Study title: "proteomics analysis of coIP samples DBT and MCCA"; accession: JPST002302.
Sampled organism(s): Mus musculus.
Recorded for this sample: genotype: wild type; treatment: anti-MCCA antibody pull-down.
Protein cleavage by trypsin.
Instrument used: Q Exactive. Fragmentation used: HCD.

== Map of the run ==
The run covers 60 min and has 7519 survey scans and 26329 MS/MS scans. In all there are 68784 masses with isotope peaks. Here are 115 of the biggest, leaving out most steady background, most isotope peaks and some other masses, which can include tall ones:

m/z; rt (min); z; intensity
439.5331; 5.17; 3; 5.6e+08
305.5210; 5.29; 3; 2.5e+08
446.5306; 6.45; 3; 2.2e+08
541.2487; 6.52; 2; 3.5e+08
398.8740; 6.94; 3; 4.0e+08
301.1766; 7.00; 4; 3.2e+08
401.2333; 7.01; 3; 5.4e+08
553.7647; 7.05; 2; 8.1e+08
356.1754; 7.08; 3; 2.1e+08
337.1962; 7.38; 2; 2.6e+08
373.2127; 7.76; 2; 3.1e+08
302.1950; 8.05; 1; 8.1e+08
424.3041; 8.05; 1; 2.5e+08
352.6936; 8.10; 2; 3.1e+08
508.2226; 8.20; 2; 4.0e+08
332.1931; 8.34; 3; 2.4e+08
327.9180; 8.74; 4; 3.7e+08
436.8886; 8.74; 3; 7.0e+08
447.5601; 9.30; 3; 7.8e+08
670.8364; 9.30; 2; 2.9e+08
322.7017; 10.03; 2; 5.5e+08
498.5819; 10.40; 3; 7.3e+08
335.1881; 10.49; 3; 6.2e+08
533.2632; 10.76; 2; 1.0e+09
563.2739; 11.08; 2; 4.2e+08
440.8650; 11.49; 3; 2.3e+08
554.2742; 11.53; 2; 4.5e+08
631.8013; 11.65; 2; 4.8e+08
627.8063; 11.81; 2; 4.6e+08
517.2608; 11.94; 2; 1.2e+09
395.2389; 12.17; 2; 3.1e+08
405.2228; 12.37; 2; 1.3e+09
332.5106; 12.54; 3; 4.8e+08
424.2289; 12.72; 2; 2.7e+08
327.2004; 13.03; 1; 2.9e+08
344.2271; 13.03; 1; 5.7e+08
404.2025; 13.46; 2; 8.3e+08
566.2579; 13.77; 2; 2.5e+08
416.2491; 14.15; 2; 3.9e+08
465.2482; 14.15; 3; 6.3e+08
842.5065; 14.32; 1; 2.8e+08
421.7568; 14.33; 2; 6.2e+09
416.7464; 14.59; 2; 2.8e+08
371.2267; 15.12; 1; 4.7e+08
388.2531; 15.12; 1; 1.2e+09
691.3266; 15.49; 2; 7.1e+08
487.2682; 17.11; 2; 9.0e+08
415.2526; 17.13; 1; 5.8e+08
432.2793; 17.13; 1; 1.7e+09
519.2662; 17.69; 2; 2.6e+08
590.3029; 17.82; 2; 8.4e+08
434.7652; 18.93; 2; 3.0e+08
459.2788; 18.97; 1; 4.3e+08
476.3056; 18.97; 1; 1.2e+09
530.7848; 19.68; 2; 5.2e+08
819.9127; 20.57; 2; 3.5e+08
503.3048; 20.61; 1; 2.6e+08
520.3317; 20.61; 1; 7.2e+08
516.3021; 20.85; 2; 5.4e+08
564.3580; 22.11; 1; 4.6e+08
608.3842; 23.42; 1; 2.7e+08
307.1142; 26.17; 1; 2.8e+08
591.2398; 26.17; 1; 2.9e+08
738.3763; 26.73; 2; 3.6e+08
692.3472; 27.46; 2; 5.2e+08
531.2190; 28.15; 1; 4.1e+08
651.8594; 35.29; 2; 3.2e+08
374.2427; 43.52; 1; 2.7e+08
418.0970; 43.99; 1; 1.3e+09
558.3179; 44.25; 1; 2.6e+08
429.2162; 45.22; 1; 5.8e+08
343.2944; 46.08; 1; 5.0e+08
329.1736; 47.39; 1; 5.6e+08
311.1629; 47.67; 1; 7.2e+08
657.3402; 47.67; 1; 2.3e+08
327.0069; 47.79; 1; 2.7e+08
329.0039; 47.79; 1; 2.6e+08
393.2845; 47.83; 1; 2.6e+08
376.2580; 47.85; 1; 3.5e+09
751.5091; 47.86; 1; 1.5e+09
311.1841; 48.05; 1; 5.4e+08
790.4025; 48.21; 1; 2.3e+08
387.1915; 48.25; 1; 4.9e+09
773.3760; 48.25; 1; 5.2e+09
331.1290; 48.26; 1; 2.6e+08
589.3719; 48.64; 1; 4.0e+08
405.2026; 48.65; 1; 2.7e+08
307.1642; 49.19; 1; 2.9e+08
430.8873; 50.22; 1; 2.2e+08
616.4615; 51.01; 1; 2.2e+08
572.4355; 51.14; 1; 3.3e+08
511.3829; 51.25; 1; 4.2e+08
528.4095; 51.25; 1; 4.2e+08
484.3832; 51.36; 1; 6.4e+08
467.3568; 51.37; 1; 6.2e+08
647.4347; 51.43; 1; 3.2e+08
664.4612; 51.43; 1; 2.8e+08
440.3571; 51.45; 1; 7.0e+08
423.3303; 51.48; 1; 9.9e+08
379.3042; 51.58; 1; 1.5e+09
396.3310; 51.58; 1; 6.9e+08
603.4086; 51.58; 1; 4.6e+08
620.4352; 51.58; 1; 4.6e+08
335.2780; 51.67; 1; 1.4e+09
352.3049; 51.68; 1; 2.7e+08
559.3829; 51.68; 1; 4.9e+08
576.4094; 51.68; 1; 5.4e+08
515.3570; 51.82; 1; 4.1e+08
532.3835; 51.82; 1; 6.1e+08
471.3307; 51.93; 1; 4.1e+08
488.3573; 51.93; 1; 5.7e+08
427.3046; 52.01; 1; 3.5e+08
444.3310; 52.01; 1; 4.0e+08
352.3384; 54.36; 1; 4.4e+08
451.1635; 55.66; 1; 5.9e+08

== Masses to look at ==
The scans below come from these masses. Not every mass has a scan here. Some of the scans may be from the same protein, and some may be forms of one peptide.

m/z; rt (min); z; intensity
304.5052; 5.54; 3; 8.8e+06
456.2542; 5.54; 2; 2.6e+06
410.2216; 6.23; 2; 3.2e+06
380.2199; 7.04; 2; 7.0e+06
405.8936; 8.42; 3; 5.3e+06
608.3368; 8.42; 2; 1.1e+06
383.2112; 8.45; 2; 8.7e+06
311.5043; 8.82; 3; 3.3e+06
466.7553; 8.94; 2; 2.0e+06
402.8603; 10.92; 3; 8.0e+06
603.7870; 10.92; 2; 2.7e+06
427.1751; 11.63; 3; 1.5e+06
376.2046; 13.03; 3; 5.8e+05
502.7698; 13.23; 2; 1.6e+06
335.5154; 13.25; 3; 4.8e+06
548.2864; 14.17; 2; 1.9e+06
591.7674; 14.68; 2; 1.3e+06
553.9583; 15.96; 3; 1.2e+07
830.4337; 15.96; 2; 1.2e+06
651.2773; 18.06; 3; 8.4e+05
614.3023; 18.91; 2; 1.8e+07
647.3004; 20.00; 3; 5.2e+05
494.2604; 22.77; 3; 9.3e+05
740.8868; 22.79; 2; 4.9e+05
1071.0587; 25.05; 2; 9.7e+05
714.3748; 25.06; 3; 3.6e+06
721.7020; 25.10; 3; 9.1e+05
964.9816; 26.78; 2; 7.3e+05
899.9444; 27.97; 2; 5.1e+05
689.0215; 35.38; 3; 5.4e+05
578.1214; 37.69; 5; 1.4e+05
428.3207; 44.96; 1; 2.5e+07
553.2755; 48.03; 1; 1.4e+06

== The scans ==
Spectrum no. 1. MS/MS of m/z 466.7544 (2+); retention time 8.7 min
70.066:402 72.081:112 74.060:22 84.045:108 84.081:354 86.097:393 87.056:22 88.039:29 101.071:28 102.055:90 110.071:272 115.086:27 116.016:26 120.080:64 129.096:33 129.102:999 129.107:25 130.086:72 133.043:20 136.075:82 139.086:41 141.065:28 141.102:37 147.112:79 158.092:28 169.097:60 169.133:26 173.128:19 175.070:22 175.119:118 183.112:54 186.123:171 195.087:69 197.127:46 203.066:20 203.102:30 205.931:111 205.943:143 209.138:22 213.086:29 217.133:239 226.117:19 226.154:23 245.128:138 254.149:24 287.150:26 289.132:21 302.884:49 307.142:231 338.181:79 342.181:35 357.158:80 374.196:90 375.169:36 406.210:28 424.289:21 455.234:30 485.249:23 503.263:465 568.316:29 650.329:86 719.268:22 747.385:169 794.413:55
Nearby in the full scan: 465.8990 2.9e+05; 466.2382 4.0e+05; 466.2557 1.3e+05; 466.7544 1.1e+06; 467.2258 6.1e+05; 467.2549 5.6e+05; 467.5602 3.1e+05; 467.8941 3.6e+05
Explained peaks: y1 +K 147.112, y2 +C[Carbamidomethyl] 307.142, y3 +V 406.210, y4 +P 503.263, y5 +F 650.329, y6 +P 747.385, y6^2+ 374.196, b2 +GK 186.123, y1-H2O 129.102, y1-NH3 130.086, y2-H2O 289.132, y4-H2O 485.249, b2-NH3 169.097, int PFP 342.181, int PVC[Carbamidomethyl] 357.158, immonium P 70.066, immonium V 72.081, immonium K-NH3 84.081, immonium F 120.080, immonium C(cam) 133.043
Likeliest peptide: GKPFPVC[Carbamidomethyl]K
Match probability: 99%
Protein: Titin (Ttn, A2ASS6)

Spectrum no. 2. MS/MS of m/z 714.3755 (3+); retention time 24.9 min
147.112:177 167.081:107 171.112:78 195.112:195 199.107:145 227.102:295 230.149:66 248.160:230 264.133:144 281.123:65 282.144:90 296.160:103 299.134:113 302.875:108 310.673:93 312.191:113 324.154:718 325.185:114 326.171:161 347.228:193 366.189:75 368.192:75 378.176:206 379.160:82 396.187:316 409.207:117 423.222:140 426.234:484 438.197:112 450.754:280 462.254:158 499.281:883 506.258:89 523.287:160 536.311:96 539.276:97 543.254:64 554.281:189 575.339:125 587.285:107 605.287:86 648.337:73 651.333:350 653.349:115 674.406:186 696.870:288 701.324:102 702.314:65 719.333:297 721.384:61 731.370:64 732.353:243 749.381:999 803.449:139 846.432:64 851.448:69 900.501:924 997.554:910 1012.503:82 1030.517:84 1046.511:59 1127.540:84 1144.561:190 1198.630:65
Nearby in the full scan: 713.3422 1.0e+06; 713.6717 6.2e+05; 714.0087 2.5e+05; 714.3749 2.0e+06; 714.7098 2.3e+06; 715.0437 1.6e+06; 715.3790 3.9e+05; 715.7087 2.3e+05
Explained peaks: y1 +K 147.112, y2 +T 248.160, y3 +V 347.228, y4 +D 462.254, y5 +L 575.339, y6 +V 674.406, y7 +E 803.449, y8 +P 900.501, y8^2+ 450.754, y9 +P 997.554, y9^2+ 499.281, y11 +SN 1198.630, y13^2+ +PP 696.870, y18^3+ 648.337, b2 +TP 199.107, b3 +L 312.191, b4 +N 426.234, b5 +P 523.287, b7 +PE 749.381, b8 +P 846.432, b10 +PS 1030.517, b11 +N 1144.561, y2-H2O 230.149, b4-NH3 409.207, b5-NH3 506.258, b7-H2O 731.370, b7-NH3 732.353, b10-H2O 1012.503, b11-NH3 1127.540, a2 171.112, a7 721.384, int PP 195.112, int PE 227.102, int PPS-H2O 264.133, int PSN-H2O 281.123, int PPS 282.144, int PSN 299.134, int PPE 324.154, int PLN 325.185, int PEV 326.171, int PPSN 396.187, int PPEV 423.222, int NPPE 438.197, int PPEVL 536.311, int PEVLD 554.281, int PPEPPS 605.287, int PPEVLD 651.333, int PEVLDV 653.349
Likeliest peptide: TPLNPPEPPSNPPEVLDVTK
Match probability: 98%
Protein: Titin (Ttn, A2ASS6)

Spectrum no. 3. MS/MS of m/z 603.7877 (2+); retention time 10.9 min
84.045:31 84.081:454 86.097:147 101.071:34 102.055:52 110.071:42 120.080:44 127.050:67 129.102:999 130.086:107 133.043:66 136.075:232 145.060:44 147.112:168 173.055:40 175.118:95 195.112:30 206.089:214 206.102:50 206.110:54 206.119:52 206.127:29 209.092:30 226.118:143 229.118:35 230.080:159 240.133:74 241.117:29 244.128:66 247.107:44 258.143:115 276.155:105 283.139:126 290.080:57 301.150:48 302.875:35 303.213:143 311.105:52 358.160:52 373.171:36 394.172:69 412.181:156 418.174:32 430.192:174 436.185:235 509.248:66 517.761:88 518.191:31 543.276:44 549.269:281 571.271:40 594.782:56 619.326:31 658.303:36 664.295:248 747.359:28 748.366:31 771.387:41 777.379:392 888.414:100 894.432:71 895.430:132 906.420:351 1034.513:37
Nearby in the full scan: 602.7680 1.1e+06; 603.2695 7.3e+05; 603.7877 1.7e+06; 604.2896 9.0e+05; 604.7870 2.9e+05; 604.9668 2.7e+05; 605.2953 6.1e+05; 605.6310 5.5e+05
Explained peaks: y1 +K 147.112, y2 +E 276.155, y3 +C[Carbamidomethyl] 436.185, y4 +L 549.269, y5 +D 664.295, y6 +L 777.379, y7 +E 906.420, y8 +K 1034.513, y8^2+ 517.761, b2 +GD 173.055, b3 +K 301.150, b4 +E 430.192, b5 +L 543.276, b6 +D 658.303, b7 +L 771.387, y1-H2O 129.102, y1-NH3 130.086, y2-H2O 258.143, y3-H2O 418.174, y7-H2O 888.414, y8-NH3^2+ 509.248, b3-H2O 283.139, b4-H2O 412.181, a2 145.060, precursor-H2O^2+ 594.782, int LD 229.118, int DK 244.128, int C[Carbamidomethyl]E 290.080, int ELD 358.160, int DKE 373.171, int DLC[Carbamidomethyl]E 518.191, immonium E-H2O 84.045, immonium K-NH3 84.081, immonium L/I 86.097, immonium E 102.055, immonium C(cam) 133.043
Likeliest peptide: GDKELDLC[Carbamidomethyl]EK
Match probability: 99%
Protein: Titin (Ttn, A2ASS6)

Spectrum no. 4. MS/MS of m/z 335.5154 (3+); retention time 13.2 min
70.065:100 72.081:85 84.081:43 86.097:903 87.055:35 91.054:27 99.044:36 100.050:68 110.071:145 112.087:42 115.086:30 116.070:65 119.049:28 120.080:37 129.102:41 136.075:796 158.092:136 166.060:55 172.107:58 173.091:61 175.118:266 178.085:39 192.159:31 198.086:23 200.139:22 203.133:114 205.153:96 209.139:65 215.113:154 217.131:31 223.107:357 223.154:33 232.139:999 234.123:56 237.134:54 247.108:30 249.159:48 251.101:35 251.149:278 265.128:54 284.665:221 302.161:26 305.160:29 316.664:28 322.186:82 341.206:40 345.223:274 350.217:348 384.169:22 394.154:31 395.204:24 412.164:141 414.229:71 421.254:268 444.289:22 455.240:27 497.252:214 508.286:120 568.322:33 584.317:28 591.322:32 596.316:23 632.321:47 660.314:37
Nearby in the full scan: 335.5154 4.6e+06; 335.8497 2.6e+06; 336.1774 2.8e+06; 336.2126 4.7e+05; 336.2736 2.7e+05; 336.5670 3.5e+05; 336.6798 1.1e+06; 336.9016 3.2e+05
Explained peaks: y1 +R 175.118, y2 +G 232.139, y3 +I 345.223, y4 +Y 508.286, b2 +LH 251.149, b3 +V 350.217, b4 +M[Oxidation] 497.252, b5 +Y 660.314, y1-NH3 158.092, y2-NH3 215.113, y5-CH4SO 591.322, b5-CH4SO 596.316, a2 223.154, a5 632.321, int HV-CO 209.139, int HV 237.134, int VM[Oxidation] 247.108, int HVM[Oxidation] 384.169, immonium V 72.081, immonium L/I 86.097, immonium H 110.071, immonium R-NH3 112.087, immonium Y 136.075
Likeliest peptide: LHVM[Oxidation]YIGR
Match probability: 99%
Protein: Titin (Ttn, A2ASS6)

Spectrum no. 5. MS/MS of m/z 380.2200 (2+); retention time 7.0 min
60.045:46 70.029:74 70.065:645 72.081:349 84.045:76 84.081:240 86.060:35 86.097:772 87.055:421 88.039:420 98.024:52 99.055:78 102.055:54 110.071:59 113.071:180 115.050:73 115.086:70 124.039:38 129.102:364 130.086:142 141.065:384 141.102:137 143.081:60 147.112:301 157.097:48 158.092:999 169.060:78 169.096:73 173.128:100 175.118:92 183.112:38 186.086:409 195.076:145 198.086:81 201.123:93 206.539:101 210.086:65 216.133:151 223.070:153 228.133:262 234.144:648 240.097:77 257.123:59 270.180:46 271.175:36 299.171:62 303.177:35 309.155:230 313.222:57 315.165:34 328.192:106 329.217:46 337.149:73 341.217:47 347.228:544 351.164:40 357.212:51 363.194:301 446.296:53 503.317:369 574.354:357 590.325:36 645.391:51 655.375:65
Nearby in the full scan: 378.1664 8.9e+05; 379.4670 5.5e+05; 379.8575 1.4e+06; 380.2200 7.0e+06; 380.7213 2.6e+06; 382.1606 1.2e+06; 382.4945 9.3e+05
Explained peaks: y1 +K 147.112, y2 +S 234.144, y3 +I 347.228, y4 +V 446.296, y5 +G 503.317, y6 +A 574.354, y7 +A 645.391, b2 +NA 186.086, b3 +A 257.123, y1-H2O 129.102, y1-NH3 130.086, y2-H2O 216.133, y3-H2O 329.217, b2-NH3 169.060, b3-NH3 240.097, a1 87.055, a2 158.092, int AA-CO 115.086, int AA 143.081, int GV 157.097, int IS-CO 173.128, int IS-H2O 183.112, int IS 201.123, int AGV 228.133, int GVI 270.180, int AAGV 299.171, int AGVI 341.217, int GVIS 357.212, immonium S 60.045, immonium V 72.081, immonium K-NH3 84.081, immonium L/I 86.097
Likeliest peptide: NAAGVISK
Match probability: 99%
Protein: Titin (Ttn, A2ASS6)

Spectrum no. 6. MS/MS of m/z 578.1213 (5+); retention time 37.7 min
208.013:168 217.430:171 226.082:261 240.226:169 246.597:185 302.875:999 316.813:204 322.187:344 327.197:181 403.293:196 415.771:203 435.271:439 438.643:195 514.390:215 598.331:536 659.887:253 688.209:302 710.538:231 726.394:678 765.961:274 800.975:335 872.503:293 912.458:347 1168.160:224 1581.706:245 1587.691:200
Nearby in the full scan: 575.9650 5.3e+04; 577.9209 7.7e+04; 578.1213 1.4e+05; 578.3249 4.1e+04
Explained peaks: y2 +FR 322.187, y3 +L 435.271, y4 +Y 598.331, y5 +Q 726.394, y7 +GE 912.458, b12^2+ 659.887, b14^2+ +VI 765.961, b15-NH3^2+ 800.975
Likeliest peptide: VVTLKPTVLEHTVISLNEGEQYLFR via the M+1 peak
Match probability: 90%
Protein: Titin (Ttn, A2ASS6)

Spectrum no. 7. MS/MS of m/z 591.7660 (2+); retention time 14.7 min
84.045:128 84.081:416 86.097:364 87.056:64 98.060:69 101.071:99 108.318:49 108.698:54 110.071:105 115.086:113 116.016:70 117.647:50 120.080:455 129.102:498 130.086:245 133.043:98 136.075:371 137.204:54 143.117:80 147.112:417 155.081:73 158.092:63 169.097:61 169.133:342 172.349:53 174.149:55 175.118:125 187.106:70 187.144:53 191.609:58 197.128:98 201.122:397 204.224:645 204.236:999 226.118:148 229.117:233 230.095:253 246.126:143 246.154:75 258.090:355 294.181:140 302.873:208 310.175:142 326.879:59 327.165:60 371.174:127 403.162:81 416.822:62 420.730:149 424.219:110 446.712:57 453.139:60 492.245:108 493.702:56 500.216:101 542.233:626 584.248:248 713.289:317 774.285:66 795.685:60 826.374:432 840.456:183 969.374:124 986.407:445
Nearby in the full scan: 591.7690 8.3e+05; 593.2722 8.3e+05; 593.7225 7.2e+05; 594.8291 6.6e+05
Explained peaks: y1 +K 147.112, y2 +Y 310.175, y3 +N 424.219, y4 +C[Carbamidomethyl] 584.248, y5 +E 713.289, y6 +L 826.374, y7 +C[Carbamidomethyl] 986.407, y7^2+ 493.702, y8^2+ +P 542.233, b2 +VP 197.128, y1-H2O 129.102, y1-NH3 130.086, y7-NH3 969.374, a2 169.133, int PC[Carbamidomethyl]L 371.174, int C[Carbamidomethyl]LE 403.162, int PC[Carbamidomethyl]LE 500.216, int PC[Carbamidomethyl]LEC[Carbamidomethyl]N 774.285, immonium E-H2O 84.045, immonium K-NH3 84.081, immonium L/I 86.097, immonium N 87.056, immonium C(cam) 133.043, immonium Y 136.075
Likeliest peptide: VPC[Carbamidomethyl]LEC[Carbamidomethyl]NYK
Match probability: 99%
Protein: Titin (Ttn, A2ASS6)

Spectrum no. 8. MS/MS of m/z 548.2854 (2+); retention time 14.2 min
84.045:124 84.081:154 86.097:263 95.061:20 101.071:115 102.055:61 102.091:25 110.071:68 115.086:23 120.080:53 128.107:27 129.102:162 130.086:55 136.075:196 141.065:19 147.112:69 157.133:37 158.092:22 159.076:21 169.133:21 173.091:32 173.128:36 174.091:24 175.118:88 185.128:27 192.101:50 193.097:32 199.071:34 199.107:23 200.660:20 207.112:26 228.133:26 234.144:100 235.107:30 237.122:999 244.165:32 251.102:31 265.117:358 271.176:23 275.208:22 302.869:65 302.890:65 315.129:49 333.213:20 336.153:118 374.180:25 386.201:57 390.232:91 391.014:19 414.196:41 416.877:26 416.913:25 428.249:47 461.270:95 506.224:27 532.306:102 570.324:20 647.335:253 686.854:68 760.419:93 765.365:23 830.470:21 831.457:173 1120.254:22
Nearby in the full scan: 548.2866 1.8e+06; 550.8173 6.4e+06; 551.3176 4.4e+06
Explained peaks: y1 +K 147.112, y2 +S 234.144, y3 +V 333.213, y4 +G 390.232, y5 +A 461.270, y6 +A 532.306, y7 +N[Deamidated] 647.335, y8 +L 760.419, y9 +A 831.457, b2 +TY 265.117, b3 +A 336.153, y1-H2O 129.102, y1-NH3 130.086, a2 237.122, int AL-CO 157.133, int AL 185.128, int YA-CO 207.112, int AGV 228.133, int YA 235.107, int N[Deamidated]AAG 315.129, immonium K-NH3 84.081, immonium L/I 86.097, immonium Y 136.075
Likeliest peptide: TYALN[Deamidated]AAGVSK
Match probability: 99%
Protein: Titin (Ttn, A2ASS6)

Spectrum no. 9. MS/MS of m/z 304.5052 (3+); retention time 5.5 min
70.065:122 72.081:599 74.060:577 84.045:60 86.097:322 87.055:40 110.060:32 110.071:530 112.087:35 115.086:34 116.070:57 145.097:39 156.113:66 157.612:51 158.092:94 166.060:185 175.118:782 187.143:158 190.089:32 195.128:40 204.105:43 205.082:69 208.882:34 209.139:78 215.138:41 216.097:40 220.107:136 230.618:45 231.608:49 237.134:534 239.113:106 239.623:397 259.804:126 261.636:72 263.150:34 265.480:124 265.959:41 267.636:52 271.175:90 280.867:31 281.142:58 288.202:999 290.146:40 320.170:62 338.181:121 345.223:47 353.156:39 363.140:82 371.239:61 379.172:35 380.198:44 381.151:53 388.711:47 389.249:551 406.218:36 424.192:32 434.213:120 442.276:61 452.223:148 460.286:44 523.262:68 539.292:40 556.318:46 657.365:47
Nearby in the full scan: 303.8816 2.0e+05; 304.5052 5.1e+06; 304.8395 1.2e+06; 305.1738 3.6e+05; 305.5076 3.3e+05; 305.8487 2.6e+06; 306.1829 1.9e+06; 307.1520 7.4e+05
Explained peaks: y1 +R 175.118, y2 +I 288.202, y3 +T 389.249, y3^2+ 195.128, y4 +A 460.286, b2 +VH 237.134, b3 +T 338.181, b4 +N 452.223, b5 +A 523.262, y1-NH3 158.092, y2-NH3 271.175, y3-H2O 371.239, y4-H2O 442.276, y5-H2O 556.318, y6-H2O 657.365, b3-H2O 320.170, b4-H2O 434.213, a2 209.139, int TI-CO 187.143, int TI 215.138, int TN 216.097, int HT 239.113, int HTN 353.156, int HTNA 424.192, immonium V 72.081, immonium T 74.060, immonium L/I 86.097, immonium N 87.055, immonium H 110.071, immonium R-NH3 112.087
Likeliest peptide: VHTNATIR
Match probability: 99%
Protein: Titin (Ttn, A2ASS6)

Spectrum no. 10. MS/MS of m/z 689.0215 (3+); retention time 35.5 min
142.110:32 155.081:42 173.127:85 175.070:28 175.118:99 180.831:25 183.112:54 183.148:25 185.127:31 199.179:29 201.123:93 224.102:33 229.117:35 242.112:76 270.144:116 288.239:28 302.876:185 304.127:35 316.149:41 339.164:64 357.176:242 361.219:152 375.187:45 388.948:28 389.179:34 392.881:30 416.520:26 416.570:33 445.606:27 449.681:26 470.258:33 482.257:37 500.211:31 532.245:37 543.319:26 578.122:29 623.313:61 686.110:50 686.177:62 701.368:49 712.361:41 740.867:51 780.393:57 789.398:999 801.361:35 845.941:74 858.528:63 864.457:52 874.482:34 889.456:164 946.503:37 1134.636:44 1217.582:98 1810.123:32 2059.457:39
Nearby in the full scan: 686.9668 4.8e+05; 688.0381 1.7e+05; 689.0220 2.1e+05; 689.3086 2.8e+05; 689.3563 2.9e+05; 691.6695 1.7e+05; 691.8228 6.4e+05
Explained peaks: y1 +R 175.118, y3 +VS 361.219, y5 +FD 623.313, y7 +QI 864.457, y12^2+ 712.361, y13^2+ +G 740.867, y14^2+ +P 789.398, y15^2+ +I 845.941, y16^2+ +S 889.456, b2 +SS 175.070, b4 +IS 375.187, y14-H2O^2+ 780.393, b3-H2O 270.144, b4-H2O 357.176, b5-H2O 470.258, int PG 155.081, int SI-CO 173.127, int SI-H2O 183.112, int SI 201.123, int PGPPE[Cation:Na] 500.211
Likeliest peptide: SSISIPGPPETLQIFDVSR, carrying a sodium ion in place of a proton (+21.982 Da) at an undetermined site
Match probability: 90%
Protein: Titin (Ttn, A2ASS6)

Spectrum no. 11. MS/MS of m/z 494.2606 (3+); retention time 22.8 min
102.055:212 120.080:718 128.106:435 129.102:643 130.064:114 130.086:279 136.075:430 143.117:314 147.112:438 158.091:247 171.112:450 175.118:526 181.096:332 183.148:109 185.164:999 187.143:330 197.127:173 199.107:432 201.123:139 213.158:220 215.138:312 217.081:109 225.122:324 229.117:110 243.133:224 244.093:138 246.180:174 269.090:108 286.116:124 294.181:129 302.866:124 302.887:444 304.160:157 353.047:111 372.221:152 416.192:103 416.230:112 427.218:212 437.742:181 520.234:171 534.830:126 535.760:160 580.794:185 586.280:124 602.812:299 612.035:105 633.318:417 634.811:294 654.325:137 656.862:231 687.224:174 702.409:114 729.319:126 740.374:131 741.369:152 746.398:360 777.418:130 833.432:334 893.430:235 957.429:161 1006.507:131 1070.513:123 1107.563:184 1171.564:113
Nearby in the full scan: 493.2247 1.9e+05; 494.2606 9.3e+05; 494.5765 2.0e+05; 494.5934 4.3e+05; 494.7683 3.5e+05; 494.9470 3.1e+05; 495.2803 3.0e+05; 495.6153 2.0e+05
Explained peaks: y1 +K 147.112, y3 +PQ 372.221, y8 957.429, y9 +I 1070.513, y9^2+ 535.760, y10 +T 1171.564, y10^2+ 586.280, y11^2+ +P 634.811, b2 +VL 213.158, y1-H2O 129.102, y1-NH3 130.086, y8-CH4SO 893.430, y10-CH4SO 1107.563, y11-CH4SO^2+ 602.812, a2 185.164
Likeliest peptide: VLPTIDLSTM[Oxidation]PQK + a sodium ion in place of a proton (+21.982 Da) (site open)
Match probability: 90%
Protein: Titin (Ttn, A2ASS6)

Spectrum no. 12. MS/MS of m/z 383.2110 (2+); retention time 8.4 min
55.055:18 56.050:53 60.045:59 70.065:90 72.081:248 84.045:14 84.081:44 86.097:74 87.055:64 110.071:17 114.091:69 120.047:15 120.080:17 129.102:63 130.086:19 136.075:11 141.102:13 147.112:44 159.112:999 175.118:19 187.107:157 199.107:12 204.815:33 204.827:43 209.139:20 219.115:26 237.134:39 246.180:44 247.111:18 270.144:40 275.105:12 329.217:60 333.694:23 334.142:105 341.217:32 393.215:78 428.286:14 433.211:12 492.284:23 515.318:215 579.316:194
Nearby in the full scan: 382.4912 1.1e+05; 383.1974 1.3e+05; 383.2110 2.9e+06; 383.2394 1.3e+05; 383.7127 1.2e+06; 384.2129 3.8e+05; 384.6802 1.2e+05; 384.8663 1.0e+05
Explained peaks: y1 +K 147.112, y2 +V 246.180, y3 +M[Oxidation] 393.215, y4 +V 492.284, y5 +S 579.316, b2 +SV 187.107, y1-H2O 129.102, y1-NH3 130.086, y3-CH4SO 329.217, y4-CH4SO 428.286, y5-CH4SO 515.318, a1 60.045, a2 159.112, int VM[Oxidation]-CO 219.115, int VM[Oxidation] 247.111, int SVM[Oxidation] 334.142, int VSVM[Oxidation] 433.211, immonium V 72.081, immonium K-NH3 84.081
Likeliest peptide: SVSVM[Oxidation]VK
Match probability: 99%
Protein: Titin (Ttn, A2ASS6)

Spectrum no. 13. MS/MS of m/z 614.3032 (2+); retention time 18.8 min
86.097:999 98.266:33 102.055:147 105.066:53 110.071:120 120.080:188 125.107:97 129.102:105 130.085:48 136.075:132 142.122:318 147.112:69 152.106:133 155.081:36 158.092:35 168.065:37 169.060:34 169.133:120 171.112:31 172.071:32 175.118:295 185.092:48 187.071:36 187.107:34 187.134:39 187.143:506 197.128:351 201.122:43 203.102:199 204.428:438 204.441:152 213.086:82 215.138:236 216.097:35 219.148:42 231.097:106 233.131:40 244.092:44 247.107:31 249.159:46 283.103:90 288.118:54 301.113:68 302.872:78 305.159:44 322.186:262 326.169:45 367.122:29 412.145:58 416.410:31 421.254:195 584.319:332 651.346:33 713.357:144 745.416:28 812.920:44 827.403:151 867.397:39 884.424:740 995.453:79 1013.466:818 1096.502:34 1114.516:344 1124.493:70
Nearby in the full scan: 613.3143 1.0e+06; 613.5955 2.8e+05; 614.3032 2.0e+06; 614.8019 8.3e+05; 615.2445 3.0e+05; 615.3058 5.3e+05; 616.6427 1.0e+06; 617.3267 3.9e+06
Explained peaks: y1 +R 175.118, y2 +F 322.186, y3 +V 421.254, y4 +Y 584.319, y5 +E 713.357, y6 +N 827.403, y7 +G 884.424, y8 +E 1013.466, y9 +T 1114.516, b2 +LT 215.138, y1-NH3 158.092, y2-NH3 305.159, y7-NH3 867.397, y8-H2O 995.453, y9-H2O 1096.502, b2-H2O 197.128, b3-H2O 326.169, a2 187.143, int EG-H2O 169.060, int GN 172.071, int EG 187.071, int TE-CO 203.102, int TE-H2O 213.086, int NE-CO 216.097, int TE 231.097, int NE 244.092, int EGN-H2O 283.103, int TEG 288.118, int EGN 301.113, immonium L/I 86.097, immonium E 102.055, immonium F 120.080, immonium Y 136.075
Likeliest peptide: LTEGNEYVFR
Match probability: 99%
Protein: Titin (Ttn, A2ASS6)

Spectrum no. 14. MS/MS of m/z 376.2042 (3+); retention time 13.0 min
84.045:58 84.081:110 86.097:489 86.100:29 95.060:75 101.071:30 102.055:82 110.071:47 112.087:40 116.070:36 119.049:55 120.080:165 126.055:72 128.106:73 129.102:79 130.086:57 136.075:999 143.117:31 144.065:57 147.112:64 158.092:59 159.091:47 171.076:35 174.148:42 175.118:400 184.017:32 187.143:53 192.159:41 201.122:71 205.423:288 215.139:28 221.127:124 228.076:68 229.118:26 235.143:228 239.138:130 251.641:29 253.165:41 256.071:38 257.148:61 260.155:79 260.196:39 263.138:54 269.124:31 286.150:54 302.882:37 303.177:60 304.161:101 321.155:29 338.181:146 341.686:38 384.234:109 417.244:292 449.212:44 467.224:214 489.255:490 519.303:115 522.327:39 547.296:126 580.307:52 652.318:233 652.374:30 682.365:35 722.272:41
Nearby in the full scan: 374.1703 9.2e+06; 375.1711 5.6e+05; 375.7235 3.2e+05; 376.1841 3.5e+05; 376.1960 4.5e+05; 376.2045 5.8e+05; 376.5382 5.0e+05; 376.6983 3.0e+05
Explained peaks: y1 +R 175.118, y2 +E 304.161, y3 +L 417.244, y4 +Y 580.307, b3 +IRN 384.234, b4 +Y 547.296, y1-NH3 158.092, y2-H2O 286.150, b2-NH3 253.165, a4 519.303, immonium E-H2O 84.045, immonium L/I 86.097, immonium E 102.055, immonium R-NH3 112.087, immonium Y 136.075
Likeliest peptide: IRNYYLER
Match probability: 99%
Protein: Titin (Ttn, A2ASS6)

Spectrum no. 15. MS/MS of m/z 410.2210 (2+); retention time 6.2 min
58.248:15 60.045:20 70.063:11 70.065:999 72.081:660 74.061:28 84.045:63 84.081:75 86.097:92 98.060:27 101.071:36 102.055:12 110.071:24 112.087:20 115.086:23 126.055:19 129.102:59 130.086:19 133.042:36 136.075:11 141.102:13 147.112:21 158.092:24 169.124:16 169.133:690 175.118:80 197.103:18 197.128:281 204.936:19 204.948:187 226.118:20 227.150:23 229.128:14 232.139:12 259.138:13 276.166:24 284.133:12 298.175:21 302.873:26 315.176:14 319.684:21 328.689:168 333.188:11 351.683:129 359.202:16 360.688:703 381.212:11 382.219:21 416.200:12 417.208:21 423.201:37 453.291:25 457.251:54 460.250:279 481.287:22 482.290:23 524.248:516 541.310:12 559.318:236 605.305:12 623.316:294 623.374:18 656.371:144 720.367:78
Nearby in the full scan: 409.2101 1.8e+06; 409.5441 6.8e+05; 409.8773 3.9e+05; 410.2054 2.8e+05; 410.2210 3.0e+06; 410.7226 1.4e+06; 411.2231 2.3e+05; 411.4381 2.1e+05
Explained peaks: y1 +R 175.118, y2 +T 276.166, y3 +M[Oxidation] 423.201, y4 +T 524.248, y5 +V 623.316, y6 +P 720.367, y6^2+ 360.688, b2 +VP 197.128, y1-NH3 158.092, y2-NH3 259.138, y3-CH4SO 359.202, y4-CH4SO 460.250, y5-CH4SO 559.318, y5-H2O 605.305, y6-CH4SO 656.371, y6-CH4SO^2+ 328.689, y6-H2O^2+ 351.683, a2 169.133, int PVT 298.175, immonium P 70.065, immonium V 72.081, immonium T 74.061, immonium R-NH3 112.087
Likeliest peptide: VPVTM[Oxidation]TR
Match probability: 99%
Protein: Titin (Ttn, A2ASS6)

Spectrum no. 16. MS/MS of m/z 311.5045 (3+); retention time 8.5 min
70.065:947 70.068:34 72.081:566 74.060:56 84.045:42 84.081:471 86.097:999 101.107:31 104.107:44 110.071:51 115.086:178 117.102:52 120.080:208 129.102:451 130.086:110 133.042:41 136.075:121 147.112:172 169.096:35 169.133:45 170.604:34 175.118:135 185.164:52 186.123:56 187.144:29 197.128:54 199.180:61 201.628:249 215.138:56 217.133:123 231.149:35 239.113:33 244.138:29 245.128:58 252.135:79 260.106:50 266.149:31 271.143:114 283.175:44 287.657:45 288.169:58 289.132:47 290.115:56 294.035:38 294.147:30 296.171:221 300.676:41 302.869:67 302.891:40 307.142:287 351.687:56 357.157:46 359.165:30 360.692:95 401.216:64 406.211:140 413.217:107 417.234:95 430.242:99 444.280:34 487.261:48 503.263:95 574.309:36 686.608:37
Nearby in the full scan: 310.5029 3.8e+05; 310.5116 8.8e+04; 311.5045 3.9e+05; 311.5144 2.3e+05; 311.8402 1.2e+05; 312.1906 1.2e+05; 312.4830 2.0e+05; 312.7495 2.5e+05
The same neutral mass as scan 1, in a different charge state and at about the same time. Shared peaks include scan 1's b2, y1, y2, y3 and y4.
Explained peaks: y1 +K 147.112, y1^2+ 74.060, y2 +C[Carbamidomethyl] 307.142, y3 +V 406.211, y4 +P 503.263, y4^2+ 252.135, b2 +GK 186.123, b3 +P 283.175, b4 +F 430.242, y1-H2O 129.102, y1-NH3 130.086, y2-H2O 289.132, y2-NH3 290.115, b2-NH3 169.096, b3-NH3 266.149, b4-NH3 413.217, int PVC[Carbamidomethyl] 357.157, immonium P 70.065, immonium V 72.081, immonium K-NH3 84.081, immonium K 101.107, immonium F 120.080, immonium C(cam) 133.042
Likeliest peptide: GKPFPVC[Carbamidomethyl]K
Match probability: 99%
Protein: Titin (Ttn, A2ASS6)

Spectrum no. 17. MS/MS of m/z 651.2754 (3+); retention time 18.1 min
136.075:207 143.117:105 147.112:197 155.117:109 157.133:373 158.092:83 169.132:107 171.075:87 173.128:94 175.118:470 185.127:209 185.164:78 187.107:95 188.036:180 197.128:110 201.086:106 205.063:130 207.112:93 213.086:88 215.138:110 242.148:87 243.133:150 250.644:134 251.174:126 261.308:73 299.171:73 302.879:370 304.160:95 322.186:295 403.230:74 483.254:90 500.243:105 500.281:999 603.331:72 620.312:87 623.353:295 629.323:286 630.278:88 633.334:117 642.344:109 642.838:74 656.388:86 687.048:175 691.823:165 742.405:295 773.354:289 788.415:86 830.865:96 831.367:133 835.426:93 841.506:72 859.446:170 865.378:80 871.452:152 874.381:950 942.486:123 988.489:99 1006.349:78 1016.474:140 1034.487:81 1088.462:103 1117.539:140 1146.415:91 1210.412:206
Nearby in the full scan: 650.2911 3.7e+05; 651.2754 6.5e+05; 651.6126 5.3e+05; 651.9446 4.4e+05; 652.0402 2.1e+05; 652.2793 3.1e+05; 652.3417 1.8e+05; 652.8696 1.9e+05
Explained peaks: y1 +R 175.118, y2 +E 304.160, y3 +V 403.230, y4 +P 500.281, y4^2+ 250.644, y5 +E 629.323, y6 +I 742.405, y7 +E 871.452, y8 +A 942.486, y12^2+ 691.823, y13^2+ +Y 773.354, y14^2+ +D 830.865, y15^2+ +S 874.381, b2 +GM[Oxidation] 205.063, b11 1210.412, y1-NH3 158.092, y4-NH3 483.254, y15-H2O^2+ 865.378, b11-CH4SO 1146.415, int PV-CO 169.132, int PV 197.128, int AE 201.086, int EI-CO 215.138, int EI 243.133, immonium Y 136.075, y14^2+ iso1 831.367
Likeliest peptide: GM[Oxidation]SDYSETTAEIEPVER + a sodium ion in place of a proton (+21.982 Da) (site open)
Match probability: 90%
Protein: Titin (Ttn, A2ASS6)

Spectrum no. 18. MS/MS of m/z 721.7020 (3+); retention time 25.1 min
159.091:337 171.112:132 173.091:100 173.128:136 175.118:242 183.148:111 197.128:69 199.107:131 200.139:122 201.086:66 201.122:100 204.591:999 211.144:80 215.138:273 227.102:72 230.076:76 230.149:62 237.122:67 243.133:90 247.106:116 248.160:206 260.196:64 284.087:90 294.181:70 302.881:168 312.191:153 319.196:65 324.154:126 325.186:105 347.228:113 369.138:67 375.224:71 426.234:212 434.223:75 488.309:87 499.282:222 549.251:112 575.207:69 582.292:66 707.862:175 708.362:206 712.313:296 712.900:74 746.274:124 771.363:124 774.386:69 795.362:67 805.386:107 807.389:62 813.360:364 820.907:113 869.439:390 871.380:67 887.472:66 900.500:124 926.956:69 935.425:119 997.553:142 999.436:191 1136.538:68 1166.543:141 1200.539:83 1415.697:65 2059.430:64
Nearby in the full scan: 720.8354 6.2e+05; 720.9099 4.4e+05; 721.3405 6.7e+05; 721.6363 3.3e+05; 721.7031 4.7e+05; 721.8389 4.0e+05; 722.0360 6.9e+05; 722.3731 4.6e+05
Explained peaks: y2 +TK 248.160, y3 +V 347.228, y8 900.500, y9 +P 997.553, y9^2+ 499.282, y15^2+ 820.907, y16^2+ +P 869.439, b2 +TP 199.107, b3 +L 312.191, b4 +N 426.234, b7 +PPE[Cation:Na] 771.363, b11 1166.543, y2-H2O 230.149, b3-H2O 294.181, a2 171.112, int PPE 324.154, int PLN 325.186
Likeliest peptide: TPLNPPEPPSNPPEVLDVTK with a sodium ion in place of a proton (+21.982 Da) (unlocalised)
Match probability: 40%
Alternative assignments: something else - 60%
Protein: Titin (Ttn, A2ASS6), if the peptide is right

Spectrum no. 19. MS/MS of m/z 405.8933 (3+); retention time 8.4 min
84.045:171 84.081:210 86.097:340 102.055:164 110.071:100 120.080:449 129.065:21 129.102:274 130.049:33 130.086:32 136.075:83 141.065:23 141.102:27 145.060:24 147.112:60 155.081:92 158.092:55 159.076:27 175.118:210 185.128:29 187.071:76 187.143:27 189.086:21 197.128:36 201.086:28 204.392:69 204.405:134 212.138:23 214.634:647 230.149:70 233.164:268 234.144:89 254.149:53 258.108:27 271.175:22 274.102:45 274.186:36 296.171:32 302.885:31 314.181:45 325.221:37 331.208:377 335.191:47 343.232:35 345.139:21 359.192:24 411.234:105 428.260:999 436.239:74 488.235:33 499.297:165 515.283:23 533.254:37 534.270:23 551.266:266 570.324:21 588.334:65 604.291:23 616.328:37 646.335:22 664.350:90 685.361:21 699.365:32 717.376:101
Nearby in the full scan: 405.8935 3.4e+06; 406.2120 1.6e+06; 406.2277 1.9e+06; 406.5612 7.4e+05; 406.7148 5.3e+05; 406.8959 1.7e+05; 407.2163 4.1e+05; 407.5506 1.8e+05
Explained peaks: y1 +R 175.118, y2 +V 274.186, y3 +G 331.208, y4 +P 428.260, y4^2+ 214.634, y5 +A 499.297, y7 +GE 685.361, b2 +TK 230.149, b3 +L 343.232, b6 +TSG 588.334, b7 +E 717.376, b7^2+ 359.192, y1-NH3 158.092, y3-NH3 314.181, y4-NH3 411.234, b2-H2O 212.138, b3-H2O 325.221, b6-H2O 570.324, b7-H2O 699.365, int SG 145.060, int PG 155.081, int GE-CO 159.076, int GE 187.071, int TS 189.086, int EA 201.086, int PGV 254.149, int GEA 258.108, int SGE 274.102, int SGEA 345.139, immonium E-H2O 84.045, immonium K-NH3 84.081, immonium L/I 86.097, immonium E 102.055
Likeliest peptide: TKLTSGEAPGVR
Match probability: 99%
Protein: Titin (Ttn, A2ASS6)

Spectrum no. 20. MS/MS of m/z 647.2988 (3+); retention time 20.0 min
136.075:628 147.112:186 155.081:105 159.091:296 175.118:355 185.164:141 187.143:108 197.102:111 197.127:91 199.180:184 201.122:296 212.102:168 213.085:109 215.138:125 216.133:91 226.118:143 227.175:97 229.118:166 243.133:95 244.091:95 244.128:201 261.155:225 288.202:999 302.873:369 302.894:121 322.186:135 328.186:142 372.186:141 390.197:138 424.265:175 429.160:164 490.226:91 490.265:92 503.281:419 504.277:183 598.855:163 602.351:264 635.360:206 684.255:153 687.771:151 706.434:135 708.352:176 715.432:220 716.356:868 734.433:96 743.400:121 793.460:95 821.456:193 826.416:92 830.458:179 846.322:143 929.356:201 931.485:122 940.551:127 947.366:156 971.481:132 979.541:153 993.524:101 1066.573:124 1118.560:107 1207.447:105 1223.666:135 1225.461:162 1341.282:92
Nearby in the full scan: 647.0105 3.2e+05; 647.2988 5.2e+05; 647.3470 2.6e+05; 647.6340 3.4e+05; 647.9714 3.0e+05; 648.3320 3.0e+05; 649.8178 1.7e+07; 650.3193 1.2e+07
Explained peaks: y1 +K 147.112, y2 +N 261.155, y3 +E 390.197, y4 +L 503.281, y5 +V 602.351, y6 +L 715.432, y7 +D 830.458, y8 +Y 993.524, b8 846.322, b9 +T 947.366, b11 +YD 1225.461, y2-NH3 244.128, y3-H2O 372.186, b6-H2O 684.255, b9-H2O 929.356, b11-H2O 1207.447, int DLV 328.186, immonium Y 136.075
Likeliest peptide: EADRN[Deamidated]DSGTYDLVLENK
Match probability: 90%
Protein: Titin (Ttn, A2ASS6)

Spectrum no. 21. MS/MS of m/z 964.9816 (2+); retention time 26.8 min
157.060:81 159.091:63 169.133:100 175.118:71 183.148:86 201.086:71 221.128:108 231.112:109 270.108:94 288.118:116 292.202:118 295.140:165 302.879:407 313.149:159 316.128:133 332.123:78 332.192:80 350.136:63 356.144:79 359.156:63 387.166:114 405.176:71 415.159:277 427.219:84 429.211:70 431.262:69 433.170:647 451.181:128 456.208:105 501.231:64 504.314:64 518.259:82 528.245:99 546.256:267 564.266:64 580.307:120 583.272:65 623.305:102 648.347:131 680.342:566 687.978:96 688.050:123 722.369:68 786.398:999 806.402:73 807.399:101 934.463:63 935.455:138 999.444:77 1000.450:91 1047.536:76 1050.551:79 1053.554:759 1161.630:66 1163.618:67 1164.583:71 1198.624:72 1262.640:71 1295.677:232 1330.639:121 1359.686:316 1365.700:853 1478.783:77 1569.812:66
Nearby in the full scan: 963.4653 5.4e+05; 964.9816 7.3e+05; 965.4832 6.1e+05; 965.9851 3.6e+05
Explained peaks: y4 332.192, y5 +V 431.262, y8 +PEE 786.398, y11 +PGI 1053.554, y14 +PSQ 1365.700, y15 +I 1478.783, b3 +N[Deamidated]SF 350.136, b4 +T 451.181, b5 +I 564.266, y12-NH3 1164.583, b3-H2O 332.123, b4-H2O 433.170, b5-H2O 546.256, int PSQ-H2O 295.140, int PSQ 313.149, int PEE 356.144, int PSQPGI 580.307, int PEEVGA 583.272, int PGIPEE 623.305
Likeliest peptide: N[Deamidated]SFTIPSQPGIPEEVGAGK
Match probability: 90%
Protein: Titin (Ttn, A2ASS6)

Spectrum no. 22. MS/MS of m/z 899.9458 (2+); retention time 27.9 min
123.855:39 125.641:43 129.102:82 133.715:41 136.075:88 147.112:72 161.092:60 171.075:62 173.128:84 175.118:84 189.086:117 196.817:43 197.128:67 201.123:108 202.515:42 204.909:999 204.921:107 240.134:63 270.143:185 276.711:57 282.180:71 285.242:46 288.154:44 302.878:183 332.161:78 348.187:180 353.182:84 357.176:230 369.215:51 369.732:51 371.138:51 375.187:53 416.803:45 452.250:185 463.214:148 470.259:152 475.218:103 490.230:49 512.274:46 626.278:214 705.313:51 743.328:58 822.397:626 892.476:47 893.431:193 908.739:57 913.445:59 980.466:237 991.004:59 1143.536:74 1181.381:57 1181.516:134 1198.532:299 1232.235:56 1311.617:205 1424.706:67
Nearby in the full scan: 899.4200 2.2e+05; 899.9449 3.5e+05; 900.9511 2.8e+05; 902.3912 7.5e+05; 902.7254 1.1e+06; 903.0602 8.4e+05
Explained peaks: y1 +K 147.112, y4 +GGS 348.187, y5 +D 463.214, y6 +Y 626.278, y8 +PV 822.397, y9 +A 893.431, y10 +S 980.466, y11 +W[Dioxidation] 1198.532, y12 +I 1311.617, y13 +L 1424.706, b2 +ST 189.086, b3 +V 288.154, b4 +S 375.187, y1-H2O 129.102, y11-NH3 1181.516, b2-H2O 171.075, b3-H2O 270.143, b4-H2O 357.176, b5-H2O 470.259, a2 161.092, int TV-CO 173.128, int PV 197.128, int TV 201.123, int IW[Dioxidation] 332.161, int PVYD 475.218, int IW[Dioxidation]SA 490.230, immonium Y 136.075
Likeliest peptide: STVSLIW[Dioxidation]SAPVYDGGSK
Match probability: 90%
Protein: Titin (Ttn, A2ASS6)

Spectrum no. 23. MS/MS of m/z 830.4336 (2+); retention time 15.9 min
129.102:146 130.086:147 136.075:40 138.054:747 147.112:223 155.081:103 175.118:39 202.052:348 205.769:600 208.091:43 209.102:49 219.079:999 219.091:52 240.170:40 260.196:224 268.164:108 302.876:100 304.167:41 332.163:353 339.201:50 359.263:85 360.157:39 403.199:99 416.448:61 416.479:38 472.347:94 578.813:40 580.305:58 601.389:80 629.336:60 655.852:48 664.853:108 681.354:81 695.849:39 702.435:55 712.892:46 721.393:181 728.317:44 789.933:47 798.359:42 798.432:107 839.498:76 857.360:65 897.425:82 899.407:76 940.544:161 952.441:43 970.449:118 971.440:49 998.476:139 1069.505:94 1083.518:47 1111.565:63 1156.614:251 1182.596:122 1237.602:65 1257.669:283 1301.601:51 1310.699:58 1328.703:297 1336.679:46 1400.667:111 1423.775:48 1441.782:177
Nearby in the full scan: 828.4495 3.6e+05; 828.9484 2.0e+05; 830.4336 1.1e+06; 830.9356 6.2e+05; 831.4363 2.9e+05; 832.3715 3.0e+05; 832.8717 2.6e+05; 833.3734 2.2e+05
Explained peaks: y1 +K 147.112, y2 +I 260.196, y3 +V 359.263, y4 +L 472.347, y5 +E 601.389, y6 +T 702.435, y7 +H 839.498, y8 +T 940.544, y10 +SE 1156.614, y10^2+ 578.813, y11 +T 1257.669, y11^2+ 629.336, y12 +A 1328.703, y12^2+ 664.853, y13 +I 1441.782, y13^2+ 721.393, b2 +AM[Oxidation] 219.079, b3 +I 332.163, b4 +A 403.199, b12 1301.601, b13 +V 1400.667, y1-H2O 129.102, y1-NH3 130.086, y12-H2O 1310.699, y12-H2O^2+ 655.852, y13-H2O 1423.775, b2-CH4SO 155.081, b3-CH4SO 268.164, b4-CH4SO 339.201, b12-CH4SO 1237.602, a3 304.167, precursor-CH4SO^2+ 798.432
Likeliest peptide: AM[Oxidation]IATSETHTELVIK
Match probability: 99%
Protein: Titin (Ttn, A2ASS6)

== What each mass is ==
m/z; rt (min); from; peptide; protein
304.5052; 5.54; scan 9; VHTNATIR; Ttn
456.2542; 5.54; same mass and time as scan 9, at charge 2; VHTNATIR; Ttn
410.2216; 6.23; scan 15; VPVTM[Oxidation]TR; Ttn
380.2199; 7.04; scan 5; NAAGVISK; Ttn
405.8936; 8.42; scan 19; TKLTSGEAPGVR; Ttn
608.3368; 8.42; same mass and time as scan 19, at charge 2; TKLTSGEAPGVR; Ttn
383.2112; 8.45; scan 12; SVSVM[Oxidation]VK; Ttn
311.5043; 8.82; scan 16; GKPFPVC[Carbamidomethyl]K; Ttn
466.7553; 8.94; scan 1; GKPFPVC[Carbamidomethyl]K; Ttn
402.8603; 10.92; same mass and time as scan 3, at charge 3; GDKELDLC[Carbamidomethyl]EK; Ttn
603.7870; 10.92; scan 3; GDKELDLC[Carbamidomethyl]EK; Ttn
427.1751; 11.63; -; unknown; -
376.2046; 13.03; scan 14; IRNYYLER; Ttn
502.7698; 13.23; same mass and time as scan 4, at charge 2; LHVM[Oxidation]YIGR; Ttn
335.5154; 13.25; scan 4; LHVM[Oxidation]YIGR; Ttn
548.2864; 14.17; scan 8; TYALN[Deamidated]AAGVSK; Ttn
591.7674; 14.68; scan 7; VPC[Carbamidomethyl]LEC[Carbamidomethyl]NYK; Ttn
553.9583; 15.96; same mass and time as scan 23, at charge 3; AM[Oxidation]IATSETHTELVIK; Ttn
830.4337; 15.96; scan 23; AM[Oxidation]IATSETHTELVIK; Ttn
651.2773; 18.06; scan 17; GM[Oxidation]SDYSETTAEIEPVER + a sodium ion in place of a proton (+21.982 Da) (site open); Ttn
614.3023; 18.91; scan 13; LTEGNEYVFR; Ttn
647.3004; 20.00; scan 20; EADRN[Deamidated]DSGTYDLVLENK; Ttn
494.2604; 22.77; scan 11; VLPTIDLSTM[Oxidation]PQK plus a sodium ion in place of a proton (+21.982 Da), site not determined; Ttn
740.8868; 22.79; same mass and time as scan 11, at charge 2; VLPTIDLSTM[Oxidation]PQK with a sodium ion in place of a proton (+21.982 Da); the site is not settled; Ttn
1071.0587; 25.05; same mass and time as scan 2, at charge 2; TPLNPPEPPSNPPEVLDVTK; Ttn
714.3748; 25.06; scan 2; TPLNPPEPPSNPPEVLDVTK; Ttn
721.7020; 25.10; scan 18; TPLNPPEPPSNPPEVLDVTK with a sodium ion in place of a proton (+21.982 Da); the site is not settled (only a guess); Ttn, if the peptide is right
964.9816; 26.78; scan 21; N[Deamidated]SFTIPSQPGIPEEVGAGK; Ttn
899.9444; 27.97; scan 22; STVSLIW[Dioxidation]SAPVYDGGSK; Ttn
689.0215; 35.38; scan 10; SSISIPGPPETLQIFDVSR, carrying a sodium ion in place of a proton (+21.982 Da) at an undetermined site; Ttn
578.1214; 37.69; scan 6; VVTLKPTVLEHTVISLNEGEQYLFR via the M+1 peak; Ttn
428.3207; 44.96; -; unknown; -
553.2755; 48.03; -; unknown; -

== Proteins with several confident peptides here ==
- Scans 1, 2, 3, 4, 5, 6, 7, 8, 9, 10, 11, 12, 13, 14, 15, 16, 17, 19, 20, 21, 22 and 23: 21 peptides of Titin (Ttn, A2ASS6). These scans cover residues 30682-30690, 30704-30714, 30742-30758, 30809-30816, 30873-30882, 30919-30925, 31024-31042, 31180-31187, 31213-31229, 31473-31497, 31523-31535, 31685-31694, 31716-31734, 31773-31779, 31951-31958, 31970-32001, 32113-32132, 32314-32325, 32437-32444 and 32645-32652 of its 35213 residues. Scan 18 may belong here too.